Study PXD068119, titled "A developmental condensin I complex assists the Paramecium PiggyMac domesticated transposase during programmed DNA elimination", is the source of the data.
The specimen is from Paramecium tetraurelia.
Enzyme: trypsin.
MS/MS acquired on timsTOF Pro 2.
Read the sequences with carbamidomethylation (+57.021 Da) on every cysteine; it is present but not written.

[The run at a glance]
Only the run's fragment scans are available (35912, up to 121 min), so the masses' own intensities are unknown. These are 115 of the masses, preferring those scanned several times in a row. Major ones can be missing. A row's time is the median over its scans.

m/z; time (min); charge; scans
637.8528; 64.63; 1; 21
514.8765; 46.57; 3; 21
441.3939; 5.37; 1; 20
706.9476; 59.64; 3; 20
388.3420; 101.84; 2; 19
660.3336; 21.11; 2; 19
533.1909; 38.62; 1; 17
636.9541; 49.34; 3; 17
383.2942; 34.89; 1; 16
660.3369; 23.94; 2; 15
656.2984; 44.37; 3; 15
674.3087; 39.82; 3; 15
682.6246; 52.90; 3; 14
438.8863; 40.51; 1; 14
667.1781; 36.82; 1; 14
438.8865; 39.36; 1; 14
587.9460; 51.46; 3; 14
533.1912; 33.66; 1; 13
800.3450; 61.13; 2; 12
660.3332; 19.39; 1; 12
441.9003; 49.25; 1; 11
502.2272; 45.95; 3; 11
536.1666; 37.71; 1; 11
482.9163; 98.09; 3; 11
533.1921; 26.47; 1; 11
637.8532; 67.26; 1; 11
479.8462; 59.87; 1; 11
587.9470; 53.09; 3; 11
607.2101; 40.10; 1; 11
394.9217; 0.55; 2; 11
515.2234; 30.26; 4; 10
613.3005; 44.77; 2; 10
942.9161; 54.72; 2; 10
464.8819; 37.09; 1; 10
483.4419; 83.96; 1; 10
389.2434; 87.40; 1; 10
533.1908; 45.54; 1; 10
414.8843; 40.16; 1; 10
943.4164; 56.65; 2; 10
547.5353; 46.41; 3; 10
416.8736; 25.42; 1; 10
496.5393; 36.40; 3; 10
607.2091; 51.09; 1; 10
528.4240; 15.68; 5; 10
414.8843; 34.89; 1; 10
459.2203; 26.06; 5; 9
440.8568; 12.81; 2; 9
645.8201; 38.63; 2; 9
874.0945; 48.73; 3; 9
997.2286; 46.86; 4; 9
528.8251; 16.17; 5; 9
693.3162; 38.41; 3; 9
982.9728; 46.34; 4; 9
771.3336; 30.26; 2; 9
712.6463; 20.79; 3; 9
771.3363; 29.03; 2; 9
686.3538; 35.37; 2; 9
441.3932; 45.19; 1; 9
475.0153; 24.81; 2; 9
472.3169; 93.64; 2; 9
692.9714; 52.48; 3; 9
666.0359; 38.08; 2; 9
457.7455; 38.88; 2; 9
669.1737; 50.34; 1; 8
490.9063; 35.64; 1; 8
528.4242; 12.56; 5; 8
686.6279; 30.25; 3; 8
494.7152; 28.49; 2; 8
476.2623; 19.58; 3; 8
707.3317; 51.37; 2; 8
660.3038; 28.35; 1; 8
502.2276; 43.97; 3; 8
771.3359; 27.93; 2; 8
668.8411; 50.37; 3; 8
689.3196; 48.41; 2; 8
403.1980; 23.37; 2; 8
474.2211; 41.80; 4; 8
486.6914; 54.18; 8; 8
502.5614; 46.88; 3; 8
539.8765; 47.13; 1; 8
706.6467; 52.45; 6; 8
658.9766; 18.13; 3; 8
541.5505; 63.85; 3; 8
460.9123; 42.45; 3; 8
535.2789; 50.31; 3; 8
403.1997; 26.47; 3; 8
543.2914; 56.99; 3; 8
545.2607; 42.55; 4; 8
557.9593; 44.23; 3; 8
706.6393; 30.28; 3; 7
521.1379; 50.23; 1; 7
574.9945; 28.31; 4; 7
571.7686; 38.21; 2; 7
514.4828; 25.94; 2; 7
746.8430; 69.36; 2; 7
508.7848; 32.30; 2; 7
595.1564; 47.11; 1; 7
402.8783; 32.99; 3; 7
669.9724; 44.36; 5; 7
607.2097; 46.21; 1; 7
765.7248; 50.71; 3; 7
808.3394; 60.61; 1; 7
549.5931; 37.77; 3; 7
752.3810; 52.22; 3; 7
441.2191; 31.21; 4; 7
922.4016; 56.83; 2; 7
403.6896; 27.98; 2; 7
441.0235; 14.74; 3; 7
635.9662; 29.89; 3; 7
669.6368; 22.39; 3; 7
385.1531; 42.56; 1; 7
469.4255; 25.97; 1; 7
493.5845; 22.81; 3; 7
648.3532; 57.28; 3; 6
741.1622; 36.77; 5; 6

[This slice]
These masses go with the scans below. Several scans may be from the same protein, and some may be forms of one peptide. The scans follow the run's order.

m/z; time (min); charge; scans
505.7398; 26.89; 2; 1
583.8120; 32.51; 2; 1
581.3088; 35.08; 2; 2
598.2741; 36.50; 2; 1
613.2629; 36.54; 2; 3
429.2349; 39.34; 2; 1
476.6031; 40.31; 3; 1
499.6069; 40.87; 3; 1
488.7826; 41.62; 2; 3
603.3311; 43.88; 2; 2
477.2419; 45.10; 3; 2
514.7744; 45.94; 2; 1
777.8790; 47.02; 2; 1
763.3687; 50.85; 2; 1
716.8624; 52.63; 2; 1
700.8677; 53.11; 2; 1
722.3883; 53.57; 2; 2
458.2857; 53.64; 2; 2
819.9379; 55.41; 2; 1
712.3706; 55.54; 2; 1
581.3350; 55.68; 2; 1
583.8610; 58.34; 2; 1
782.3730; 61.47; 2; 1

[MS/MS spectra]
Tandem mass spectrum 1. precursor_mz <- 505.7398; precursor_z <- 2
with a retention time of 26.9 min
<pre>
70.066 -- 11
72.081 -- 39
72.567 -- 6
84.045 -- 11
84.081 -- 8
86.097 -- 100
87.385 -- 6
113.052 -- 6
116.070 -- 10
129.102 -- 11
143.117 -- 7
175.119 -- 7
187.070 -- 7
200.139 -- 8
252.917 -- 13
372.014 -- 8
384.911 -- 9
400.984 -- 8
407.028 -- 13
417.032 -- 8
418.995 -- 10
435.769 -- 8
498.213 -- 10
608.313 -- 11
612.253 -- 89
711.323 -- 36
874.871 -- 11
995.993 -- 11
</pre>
Annotation:
72.081,immonium V
84.045,immonium E-H2O
86.097,immonium L/I
175.119,y1
187.070,b2
498.213,y3
612.253,y4
711.323,y5
Proposed sequence: EGIVNYCR [confident]
Protein: 60S ribosomal export protein NMD3 (GSPATT00024934001, A0EA85)

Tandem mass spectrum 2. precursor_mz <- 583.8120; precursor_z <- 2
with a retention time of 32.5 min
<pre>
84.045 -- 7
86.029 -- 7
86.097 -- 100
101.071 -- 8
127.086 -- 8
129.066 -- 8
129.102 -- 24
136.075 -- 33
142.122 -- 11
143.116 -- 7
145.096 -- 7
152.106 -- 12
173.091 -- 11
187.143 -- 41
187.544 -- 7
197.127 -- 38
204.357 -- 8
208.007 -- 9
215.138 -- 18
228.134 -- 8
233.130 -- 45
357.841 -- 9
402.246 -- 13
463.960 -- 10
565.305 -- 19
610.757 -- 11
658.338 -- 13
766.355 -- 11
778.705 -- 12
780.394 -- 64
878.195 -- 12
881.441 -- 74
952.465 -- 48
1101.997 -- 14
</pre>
Annotation:
84.045,immonium Q-NH3
86.097,immonium L/I
101.071,immonium Q
136.075,immonium Y
145.096,internal-TA-CO
173.091,internal-TA
187.143,a2
197.127,b2-H2O
215.138,b2
228.134,internal-LGG
402.246,y4
565.305,y5
780.394,y7
881.441,y8
Proposed sequence: LTATSQYLGGR [confident]
Protein: Trichocyst matrix protein (GSPATT00012083001, A0D0G4)

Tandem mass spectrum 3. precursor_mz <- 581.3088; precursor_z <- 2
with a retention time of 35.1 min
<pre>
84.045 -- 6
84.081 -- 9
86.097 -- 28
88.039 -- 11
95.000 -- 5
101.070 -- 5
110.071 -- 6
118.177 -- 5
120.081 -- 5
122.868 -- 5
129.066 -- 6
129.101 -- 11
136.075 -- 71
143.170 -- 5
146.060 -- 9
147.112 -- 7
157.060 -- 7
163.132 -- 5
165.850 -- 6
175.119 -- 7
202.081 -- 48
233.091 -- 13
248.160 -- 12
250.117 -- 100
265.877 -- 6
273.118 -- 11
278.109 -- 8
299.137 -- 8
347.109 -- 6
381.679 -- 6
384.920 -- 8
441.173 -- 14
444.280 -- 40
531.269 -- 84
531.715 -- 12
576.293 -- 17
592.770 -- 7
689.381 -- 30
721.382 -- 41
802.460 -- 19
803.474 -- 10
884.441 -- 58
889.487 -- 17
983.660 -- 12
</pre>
Annotation:
84.045,immonium E-H2O
84.081,immonium K-NH3
86.097,immonium L/I
129.101,y1-H2O
147.112,y1
202.081,b2
273.118,b3
576.293,y5
689.381,y6
802.460,y7
889.487,y8
Proposed sequence: SNASLLSNVEK [confident]
Protein: G-patch domain-containing protein (GSPATT00026972001, A0EH57)

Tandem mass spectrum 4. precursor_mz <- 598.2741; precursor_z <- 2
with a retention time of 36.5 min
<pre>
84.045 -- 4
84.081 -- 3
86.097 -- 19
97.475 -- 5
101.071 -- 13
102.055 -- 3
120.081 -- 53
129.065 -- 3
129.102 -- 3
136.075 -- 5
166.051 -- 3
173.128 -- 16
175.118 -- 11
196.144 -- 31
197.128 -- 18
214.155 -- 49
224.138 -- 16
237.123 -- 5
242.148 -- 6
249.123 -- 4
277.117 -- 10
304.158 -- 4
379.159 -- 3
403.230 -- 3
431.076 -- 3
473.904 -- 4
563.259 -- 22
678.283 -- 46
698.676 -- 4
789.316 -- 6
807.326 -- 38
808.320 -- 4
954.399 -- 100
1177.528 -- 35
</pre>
Annotation:
84.045,immonium E-H2O
86.097,immonium L/I
101.071,a1
102.055,immonium E
120.081,immonium F
175.118,y1
214.155,a2
224.138,b2-H2O
242.148,b2
249.123,internal-FE-CO
277.117,internal-FE
304.158,y2
403.230,y3
563.259,y4
678.283,y5
789.316,y6-H2O
807.326,y6
954.399,y7
Proposed sequence: QIFEDCVER [confident]
Protein: Uncharacterized protein (GSPATT00017596001, A0DJN5)

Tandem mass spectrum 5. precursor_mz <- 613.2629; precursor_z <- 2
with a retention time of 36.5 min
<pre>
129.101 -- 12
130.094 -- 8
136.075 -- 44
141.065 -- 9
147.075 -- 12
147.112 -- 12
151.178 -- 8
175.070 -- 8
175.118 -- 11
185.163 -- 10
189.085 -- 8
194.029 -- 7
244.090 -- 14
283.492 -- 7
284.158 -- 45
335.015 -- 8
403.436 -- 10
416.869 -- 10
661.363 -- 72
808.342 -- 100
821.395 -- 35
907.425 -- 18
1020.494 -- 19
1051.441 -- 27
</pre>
Annotation:
147.075,a2
175.070,b2
175.118,y1
661.363,y5
821.395,y6
1051.441,y8
Proposed sequence: SSDDCPEFIR [leaning]
Protein: Uncharacterized protein (GSPATT00038031001, A0CFM4), if the peptide is right

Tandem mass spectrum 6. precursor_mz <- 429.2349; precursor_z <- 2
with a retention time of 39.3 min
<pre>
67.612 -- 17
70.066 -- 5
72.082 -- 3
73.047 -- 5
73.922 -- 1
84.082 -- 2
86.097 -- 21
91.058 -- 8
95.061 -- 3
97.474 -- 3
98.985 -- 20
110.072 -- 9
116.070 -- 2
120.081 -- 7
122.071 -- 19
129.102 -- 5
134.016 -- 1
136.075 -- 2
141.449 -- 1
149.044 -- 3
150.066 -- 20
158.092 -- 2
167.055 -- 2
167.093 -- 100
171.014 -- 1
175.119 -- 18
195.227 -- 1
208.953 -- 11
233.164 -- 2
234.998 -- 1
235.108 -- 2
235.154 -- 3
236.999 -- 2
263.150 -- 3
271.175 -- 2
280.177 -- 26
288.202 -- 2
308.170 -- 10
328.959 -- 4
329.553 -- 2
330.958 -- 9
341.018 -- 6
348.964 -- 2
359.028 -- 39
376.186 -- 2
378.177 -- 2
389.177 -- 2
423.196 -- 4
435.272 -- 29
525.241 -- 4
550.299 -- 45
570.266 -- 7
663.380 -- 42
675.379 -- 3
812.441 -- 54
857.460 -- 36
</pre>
Annotation:
86.097,immonium L/I
110.072,immonium H
120.081,immonium F
158.092,y1-NH3
167.093,a2
175.119,y1
271.175,y2-NH3
280.177,a3
288.202,y2
308.170,b3
376.186,internal-LDF
423.196,b4
435.272,y3
550.299,y4
570.266,b5
663.380,y5
857.460,precursor
Proposed sequence: GHLDFIR [fairly confident]
Protein: Beta'-coat protein (GSPATT00011157001, A0CXK8)

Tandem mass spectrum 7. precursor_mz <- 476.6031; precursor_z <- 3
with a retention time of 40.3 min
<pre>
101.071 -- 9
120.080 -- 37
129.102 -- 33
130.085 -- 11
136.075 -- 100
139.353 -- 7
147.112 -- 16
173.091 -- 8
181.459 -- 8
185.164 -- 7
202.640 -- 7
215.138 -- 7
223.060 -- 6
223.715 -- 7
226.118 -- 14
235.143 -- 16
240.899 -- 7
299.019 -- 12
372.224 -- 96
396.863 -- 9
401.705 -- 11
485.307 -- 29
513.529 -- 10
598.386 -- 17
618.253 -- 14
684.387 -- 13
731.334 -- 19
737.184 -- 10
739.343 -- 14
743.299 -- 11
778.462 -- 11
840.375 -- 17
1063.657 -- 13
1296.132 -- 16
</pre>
Annotation:
101.071,immonium Q
129.102,y1-H2O
130.085,y1-NH3
147.112,y1
372.224,y3
485.307,y4
598.386,y5
618.253,b5
731.334,b6
Proposed sequence: VCKDDLVILPQK [confident]
Protein: 60S ribosomal export protein NMD3 (GSPATT00024934001, A0EA85)

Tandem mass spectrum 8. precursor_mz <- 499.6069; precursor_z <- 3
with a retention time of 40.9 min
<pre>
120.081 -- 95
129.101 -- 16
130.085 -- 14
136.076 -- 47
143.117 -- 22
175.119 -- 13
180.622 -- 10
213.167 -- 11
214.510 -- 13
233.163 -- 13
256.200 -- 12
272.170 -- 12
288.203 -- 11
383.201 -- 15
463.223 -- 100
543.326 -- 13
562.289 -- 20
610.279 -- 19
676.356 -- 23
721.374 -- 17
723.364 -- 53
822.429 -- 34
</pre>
Annotation:
175.119,y1
463.223,y5
562.289,y6
610.279,b5
723.364,b6
822.429,b7
Proposed sequence: TEIHEIVLVGGSSR [fairly confident]
Protein: ER-type hsp70 (Hsp70Pt07, Q3SE31)

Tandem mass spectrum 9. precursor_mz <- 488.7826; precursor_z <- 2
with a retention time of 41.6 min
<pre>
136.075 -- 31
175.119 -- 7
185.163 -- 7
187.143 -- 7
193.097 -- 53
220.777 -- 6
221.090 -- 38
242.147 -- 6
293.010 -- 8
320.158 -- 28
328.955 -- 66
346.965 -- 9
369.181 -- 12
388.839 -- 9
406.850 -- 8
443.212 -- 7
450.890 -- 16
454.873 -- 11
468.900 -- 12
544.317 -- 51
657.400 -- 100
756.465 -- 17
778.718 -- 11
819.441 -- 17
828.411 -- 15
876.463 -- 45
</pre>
Annotation:
136.075,immonium Y
175.119,y1
193.097,a2
221.090,b2
242.147,internal-IQ
320.158,b3
544.317,y4
657.400,y5
756.465,y6
Proposed sequence: GYVIQLQR [fairly confident]
Protein: T-complex protein 1 subunit alpha (GSPATT00012928001, A0D326)

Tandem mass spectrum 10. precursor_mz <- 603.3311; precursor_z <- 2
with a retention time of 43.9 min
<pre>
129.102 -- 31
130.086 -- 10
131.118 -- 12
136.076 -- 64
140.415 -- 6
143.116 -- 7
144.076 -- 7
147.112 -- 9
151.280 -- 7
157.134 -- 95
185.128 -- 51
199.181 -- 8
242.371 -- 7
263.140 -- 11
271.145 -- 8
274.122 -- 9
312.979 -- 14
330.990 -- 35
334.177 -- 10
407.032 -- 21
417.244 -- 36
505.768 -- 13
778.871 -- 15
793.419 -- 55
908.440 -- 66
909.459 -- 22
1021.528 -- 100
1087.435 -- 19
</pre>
Annotation:
129.102,y1-H2O
130.086,y1-NH3
136.076,immonium Y
147.112,y1
157.134,a2
185.128,b2
417.244,y4
793.419,y7
908.440,y8
1021.528,y9
Proposed sequence: AILDYNVAAQK [fairly confident]
Protein: Carboxypeptidase (GSPATT00034381001, A0C287)

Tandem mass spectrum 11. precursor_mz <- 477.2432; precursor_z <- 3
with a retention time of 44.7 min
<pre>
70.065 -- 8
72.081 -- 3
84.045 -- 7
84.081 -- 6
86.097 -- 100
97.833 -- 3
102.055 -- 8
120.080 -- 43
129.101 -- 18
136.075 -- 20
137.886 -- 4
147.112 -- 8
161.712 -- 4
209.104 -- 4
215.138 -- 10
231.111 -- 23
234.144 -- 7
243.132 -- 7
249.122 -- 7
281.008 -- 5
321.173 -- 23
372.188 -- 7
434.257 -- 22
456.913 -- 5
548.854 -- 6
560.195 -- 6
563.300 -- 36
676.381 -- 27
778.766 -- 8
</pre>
Annotation:
84.045,immonium E-H2O
84.081,immonium K-NH3
86.097,immonium L/I
102.055,immonium E
129.101,y1-H2O
147.112,y1
215.138,internal-EI-CO
234.144,y2
243.132,internal-EI
321.173,y3
434.257,y4
563.300,y5
Proposed sequence: THLKEEEEISSK [fairly confident]
Protein: Kinesin-like protein (GSPATT00025360001, A0EBF9)

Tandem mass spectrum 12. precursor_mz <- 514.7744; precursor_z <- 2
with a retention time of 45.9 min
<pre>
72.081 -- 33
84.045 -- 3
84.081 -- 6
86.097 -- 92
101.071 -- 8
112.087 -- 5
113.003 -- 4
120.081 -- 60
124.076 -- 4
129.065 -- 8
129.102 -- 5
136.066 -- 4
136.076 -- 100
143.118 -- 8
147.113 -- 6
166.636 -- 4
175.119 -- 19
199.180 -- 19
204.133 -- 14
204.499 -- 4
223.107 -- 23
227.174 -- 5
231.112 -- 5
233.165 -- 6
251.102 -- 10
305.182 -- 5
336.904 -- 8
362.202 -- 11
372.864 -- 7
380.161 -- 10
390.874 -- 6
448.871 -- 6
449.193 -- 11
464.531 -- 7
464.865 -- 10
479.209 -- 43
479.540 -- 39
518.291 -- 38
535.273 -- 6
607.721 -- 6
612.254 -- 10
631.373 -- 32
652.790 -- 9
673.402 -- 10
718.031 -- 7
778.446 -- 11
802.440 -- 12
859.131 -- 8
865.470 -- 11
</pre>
Annotation:
72.081,immonium V
84.081,immonium K-NH3
86.097,immonium L/I
120.081,immonium F
129.102,y1-H2O
136.076,immonium Y
147.113,y1
204.133,y2
223.107,a2
251.102,b2
305.182,y3
362.202,y4
380.161,b3-H2O
518.291,y6
631.373,y7
778.446,y8
865.470,y9
Proposed sequence: YSFIGVGTGK [confident]
Protein: Alanine--tRNA ligase (GSPATT00034354001, A0C260)

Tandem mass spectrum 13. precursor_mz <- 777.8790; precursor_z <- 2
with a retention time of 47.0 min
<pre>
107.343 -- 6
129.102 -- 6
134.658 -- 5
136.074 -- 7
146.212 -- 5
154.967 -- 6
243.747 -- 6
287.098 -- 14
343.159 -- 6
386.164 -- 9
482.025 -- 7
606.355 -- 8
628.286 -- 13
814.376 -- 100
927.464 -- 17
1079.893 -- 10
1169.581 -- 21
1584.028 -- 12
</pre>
Annotation:
287.098,b3
343.159,internal-NVE
386.164,b4
628.286,b6
814.376,y7
927.464,y8
1169.581,y10
Proposed sequence: N[+0.9840]GNVEIIPNEQGNR [leaning]; alternatively NGN[+0.9840]VEIIPNEQGNR [doubtful]
Protein: ER-type hsp70 (Hsp70Pt07, Q3SE31)

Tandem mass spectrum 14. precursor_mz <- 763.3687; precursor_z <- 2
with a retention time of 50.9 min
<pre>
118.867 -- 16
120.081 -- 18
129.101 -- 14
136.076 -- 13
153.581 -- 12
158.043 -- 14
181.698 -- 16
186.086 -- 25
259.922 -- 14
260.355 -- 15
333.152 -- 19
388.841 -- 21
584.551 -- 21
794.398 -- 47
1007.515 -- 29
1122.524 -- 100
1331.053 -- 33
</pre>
Annotation:
120.081,immonium F
129.101,y1-H2O
136.076,immonium Y
186.086,b2
333.152,b3
794.398,y7
1007.515,y9
1122.524,y10
Proposed sequence: ANFADNVYQEVGAK [fairly confident]
Protein: NAD(P) transhydrogenase, mitochondrial (GSPATT00003120001, A0DYN5)

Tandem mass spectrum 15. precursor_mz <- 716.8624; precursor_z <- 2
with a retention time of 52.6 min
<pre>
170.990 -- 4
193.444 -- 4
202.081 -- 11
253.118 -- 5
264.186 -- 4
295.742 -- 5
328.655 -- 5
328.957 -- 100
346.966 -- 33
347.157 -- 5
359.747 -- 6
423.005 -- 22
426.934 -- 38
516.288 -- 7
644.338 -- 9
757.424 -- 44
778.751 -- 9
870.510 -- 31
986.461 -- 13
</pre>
Annotation:
516.288,y4
644.338,y5
757.424,y6
870.510,y7
Proposed sequence: GNEDFILQNNIR [fairly confident]
Protein: HMG box domain-containing protein (GSPATT00020618001, A0DV87)

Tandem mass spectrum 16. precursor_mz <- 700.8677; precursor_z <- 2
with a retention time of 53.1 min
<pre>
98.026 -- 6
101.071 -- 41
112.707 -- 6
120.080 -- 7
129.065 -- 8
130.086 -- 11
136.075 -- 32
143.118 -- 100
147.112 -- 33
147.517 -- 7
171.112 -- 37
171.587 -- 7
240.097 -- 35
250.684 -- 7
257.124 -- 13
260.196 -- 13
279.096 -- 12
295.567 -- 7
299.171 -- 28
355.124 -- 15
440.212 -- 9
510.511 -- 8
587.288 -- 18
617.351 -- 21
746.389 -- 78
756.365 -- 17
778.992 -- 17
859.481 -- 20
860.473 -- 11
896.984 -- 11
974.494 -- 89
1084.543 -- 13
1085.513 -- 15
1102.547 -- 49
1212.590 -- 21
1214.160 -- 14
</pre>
Annotation:
101.071,immonium Q
130.086,y1-NH3
143.118,a2
147.112,y1
171.112,b2
257.124,internal-QQ
260.196,y2
299.171,b3
617.351,y5
746.389,y6
859.481,y7
974.494,y8
1084.543,y9-H2O
1102.547,y9
1212.590,y10-H2O
Proposed sequence: AVQQDIEDEIIK [confident]
Protein: Uncharacterized protein (GSPATT00017596001, A0DJN5)

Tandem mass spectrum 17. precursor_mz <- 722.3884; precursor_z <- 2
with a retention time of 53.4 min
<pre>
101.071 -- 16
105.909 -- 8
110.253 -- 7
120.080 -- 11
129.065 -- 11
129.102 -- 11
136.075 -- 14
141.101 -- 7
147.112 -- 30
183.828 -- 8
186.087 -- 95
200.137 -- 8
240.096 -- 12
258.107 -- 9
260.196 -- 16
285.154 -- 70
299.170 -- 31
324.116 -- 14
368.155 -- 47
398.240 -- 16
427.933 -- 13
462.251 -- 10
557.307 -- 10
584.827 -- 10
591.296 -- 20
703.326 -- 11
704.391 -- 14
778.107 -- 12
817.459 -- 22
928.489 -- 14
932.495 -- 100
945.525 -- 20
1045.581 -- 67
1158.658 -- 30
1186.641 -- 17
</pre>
Annotation:
101.071,immonium Q
129.102,y1-H2O
147.112,y1
240.096,b2-H2O
258.107,b2
260.196,y2
368.155,b3-H2O
462.251,y4
584.827,y10-H2O++
591.296,y5
704.391,y6
817.459,y7
928.489,y8-NH3
945.525,y8
Proposed sequence: EQQIQLIESDIK [confident]
Protein: Myb-like domain-containing protein (GSPATT00032333001, A0BU84)

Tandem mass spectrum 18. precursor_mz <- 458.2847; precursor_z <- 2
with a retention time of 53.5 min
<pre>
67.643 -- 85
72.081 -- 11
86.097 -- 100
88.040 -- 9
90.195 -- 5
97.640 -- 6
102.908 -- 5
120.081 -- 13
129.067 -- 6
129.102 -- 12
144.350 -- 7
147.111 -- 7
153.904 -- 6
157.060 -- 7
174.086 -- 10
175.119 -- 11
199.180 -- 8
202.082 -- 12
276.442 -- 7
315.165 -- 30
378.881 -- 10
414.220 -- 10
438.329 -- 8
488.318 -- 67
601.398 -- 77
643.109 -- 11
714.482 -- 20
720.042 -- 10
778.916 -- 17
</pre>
Annotation:
86.097,immonium L/I
174.086,a2
175.119,y1
202.082,b2
315.165,b3
488.318,y4
601.398,y5
714.482,y6
Proposed sequence: NSLISIIR [leaning]
Protein: Serine/threonine-protein phosphatase (can-A4-2, Q3SDX3), if the peptide is right

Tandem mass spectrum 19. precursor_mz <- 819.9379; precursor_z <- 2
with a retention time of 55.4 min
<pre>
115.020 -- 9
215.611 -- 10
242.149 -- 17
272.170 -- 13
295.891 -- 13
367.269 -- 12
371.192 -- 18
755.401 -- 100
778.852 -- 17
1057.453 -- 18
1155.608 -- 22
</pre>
Annotation:
242.149,b2
272.170,y2
371.192,b3
755.401,y7
1155.608,y11
Proposed sequence: IQELSEAIPTGEVPR [fairly confident]
Protein: DNA replication licensing factor MCM5 (GSPATT00031570001, A0BS22)

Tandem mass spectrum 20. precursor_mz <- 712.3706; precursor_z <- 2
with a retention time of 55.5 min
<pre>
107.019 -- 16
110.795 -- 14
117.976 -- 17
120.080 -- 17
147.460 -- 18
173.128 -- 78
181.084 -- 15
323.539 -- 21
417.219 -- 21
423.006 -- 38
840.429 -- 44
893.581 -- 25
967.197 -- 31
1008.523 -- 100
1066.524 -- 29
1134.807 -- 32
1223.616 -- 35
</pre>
Annotation:
120.080,immonium F
173.128,a2
417.219,y4
840.429,y7
1008.523,y9
1223.616,y12
Proposed sequence: SIGTGPAFYLGANR [fairly confident]
Protein: Serine aminopeptidase S33 domain-containing protein (GSPATT00016944001, A0DHP0)

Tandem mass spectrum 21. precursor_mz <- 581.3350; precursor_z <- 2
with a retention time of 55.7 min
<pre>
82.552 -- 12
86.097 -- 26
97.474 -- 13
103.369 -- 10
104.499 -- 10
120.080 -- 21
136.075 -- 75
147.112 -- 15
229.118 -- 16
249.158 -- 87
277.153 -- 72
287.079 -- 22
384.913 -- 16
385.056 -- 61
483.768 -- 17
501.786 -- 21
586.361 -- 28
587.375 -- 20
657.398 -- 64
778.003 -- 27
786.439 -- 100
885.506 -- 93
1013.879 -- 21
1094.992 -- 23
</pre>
Annotation:
86.097,immonium L/I
136.075,immonium Y
229.118,internal-VE
249.158,a2
277.153,b2
586.361,y6
657.398,y7
786.439,y8
885.506,y9
Proposed sequence: YLVEAGAIGLR [fairly confident]
Protein: T-complex protein 1 subunit alpha (GSPATT00012928001, A0D326)

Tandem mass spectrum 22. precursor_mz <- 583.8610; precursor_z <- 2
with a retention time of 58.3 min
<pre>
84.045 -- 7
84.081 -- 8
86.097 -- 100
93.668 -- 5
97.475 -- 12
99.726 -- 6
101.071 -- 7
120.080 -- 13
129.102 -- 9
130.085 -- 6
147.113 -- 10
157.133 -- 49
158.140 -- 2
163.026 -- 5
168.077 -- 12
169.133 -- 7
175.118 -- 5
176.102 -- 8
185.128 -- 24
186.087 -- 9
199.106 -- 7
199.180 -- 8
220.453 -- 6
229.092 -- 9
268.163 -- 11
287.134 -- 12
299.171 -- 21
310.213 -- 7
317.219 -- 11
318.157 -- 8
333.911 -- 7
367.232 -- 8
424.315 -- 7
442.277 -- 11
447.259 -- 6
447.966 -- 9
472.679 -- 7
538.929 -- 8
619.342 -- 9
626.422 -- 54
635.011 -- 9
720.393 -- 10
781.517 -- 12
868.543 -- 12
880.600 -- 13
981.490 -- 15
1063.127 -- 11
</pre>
Annotation:
84.045,immonium E-H2O
84.081,immonium K-NH3
86.097,immonium L/I
101.071,a1
129.102,y1-H2O
130.085,y1-NH3
147.113,y1
157.133,internal-IA-CO
168.077,b2-H2O
185.128,internal-IA
186.087,b2
299.171,b3
310.213,internal-PVI
317.219,y3
626.422,y6
720.393,b7-NH3
868.543,y8
Proposed sequence: QGILEPVIAVK [confident]
Protein: G-patch domain-containing protein (GSPATT00026972001, A0EH57)

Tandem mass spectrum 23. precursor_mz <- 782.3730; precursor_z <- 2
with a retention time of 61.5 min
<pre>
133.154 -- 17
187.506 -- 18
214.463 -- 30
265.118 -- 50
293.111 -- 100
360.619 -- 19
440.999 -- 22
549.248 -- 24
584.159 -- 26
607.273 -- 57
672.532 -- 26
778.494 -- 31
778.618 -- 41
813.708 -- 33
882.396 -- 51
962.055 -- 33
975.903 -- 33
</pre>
Annotation:
265.118,a2
293.111,b2
607.273,y5
882.396,y7
Proposed sequence: EYIIYFQPM[+15.9949]ESK [fairly confident]
Protein: Uncharacterized protein (GSPATT00026720001, A0EGF5)

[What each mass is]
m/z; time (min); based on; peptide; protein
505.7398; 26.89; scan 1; EGIVNYCR; 60S ribosomal export protein NMD3 (A0EA85)
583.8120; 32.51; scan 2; LTATSQYLGGR; Trichocyst matrix protein (A0D0G4)
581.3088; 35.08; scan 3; SNASLLSNVEK; G-patch domain-containing protein (A0EH57)
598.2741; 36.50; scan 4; QIFEDCVER; Uncharacterized protein (A0DJN5)
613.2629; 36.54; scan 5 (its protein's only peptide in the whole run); SSDDCPEFIR (uncertain); Uncharacterized protein (A0CFM4), if the peptide is right (rests on one peptide)
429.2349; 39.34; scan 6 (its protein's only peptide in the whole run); GHLDFIR; Beta'-coat protein (A0CXK8) (rests on one peptide)
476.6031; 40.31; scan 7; VCKDDLVILPQK; 60S ribosomal export protein NMD3 (A0EA85)
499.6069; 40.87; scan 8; TEIHEIVLVGGSSR; Hsp70Pt07
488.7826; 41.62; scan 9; GYVIQLQR; T-complex protein 1 subunit alpha (A0D326)
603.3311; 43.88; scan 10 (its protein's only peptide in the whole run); AILDYNVAAQK; Carboxypeptidase (A0C287) (rests on one peptide)
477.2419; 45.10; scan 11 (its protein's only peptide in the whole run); THLKEEEEISSK; Kinesin-like protein (A0EBF9) (rests on one peptide)
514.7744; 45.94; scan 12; YSFIGVGTGK; Alanine--tRNA ligase (A0C260)
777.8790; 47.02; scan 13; N[+0.9840]GNVEIIPNEQGNR (site uncertain); Hsp70Pt07
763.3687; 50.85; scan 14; ANFADNVYQEVGAK; NAD(P) transhydrogenase, mitochondrial (A0DYN5)
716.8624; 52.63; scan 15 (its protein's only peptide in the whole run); GNEDFILQNNIR; HMG box domain-containing protein (A0DV87) (rests on one peptide)
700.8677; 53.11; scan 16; AVQQDIEDEIIK; Uncharacterized protein (A0DJN5)
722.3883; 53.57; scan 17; EQQIQLIESDIK; Myb-like domain-containing protein (A0BU84)
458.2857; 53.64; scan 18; NSLISIIR (uncertain); can-A4-2, if the peptide is right
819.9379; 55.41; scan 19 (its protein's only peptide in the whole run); IQELSEAIPTGEVPR; DNA replication licensing factor MCM5 (A0BS22) (rests on one peptide)
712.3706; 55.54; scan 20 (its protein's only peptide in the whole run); SIGTGPAFYLGANR; Serine aminopeptidase S33 domain-containing protein (A0DHP0) (rests on one peptide)
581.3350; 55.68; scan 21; YLVEAGAIGLR; T-complex protein 1 subunit alpha (A0D326)
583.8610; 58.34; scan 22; QGILEPVIAVK; G-patch domain-containing protein (A0EH57)
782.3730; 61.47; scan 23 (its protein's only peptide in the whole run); EYIIYFQPM[+15.9949]ESK; Uncharacterized protein (A0EGF5) (rests on one peptide)

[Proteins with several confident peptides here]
- Scans 1 and 7: 2 peptides of 60S ribosomal export protein NMD3 (GSPATT00024934001, A0EA85). These scans cover residues 48-55 and 245-256 of its 537 residues.
- Scans 3 and 22: 2 peptides of G-patch domain-containing protein (GSPATT00026972001, A0EH57). These scans cover residues 96-106 and 282-292 of its 855 residues.
- Scans 4 and 16: 2 peptides of Uncharacterized protein (GSPATT00017596001, A0DJN5). These scans cover residues 486-494 and 501-512 of its 629 residues.
- Scans 8 and 13: 2 peptides of ER-type hsp70 (Hsp70Pt07, Q3SE31). These scans cover residues 43-56 and 350-363 of its 651 residues.
- Scans 9 and 21: 2 peptides of T-complex protein 1 subunit alpha (GSPATT00012928001, A0D326). These scans cover residues 213-220 and 299-309 of its 545 residues.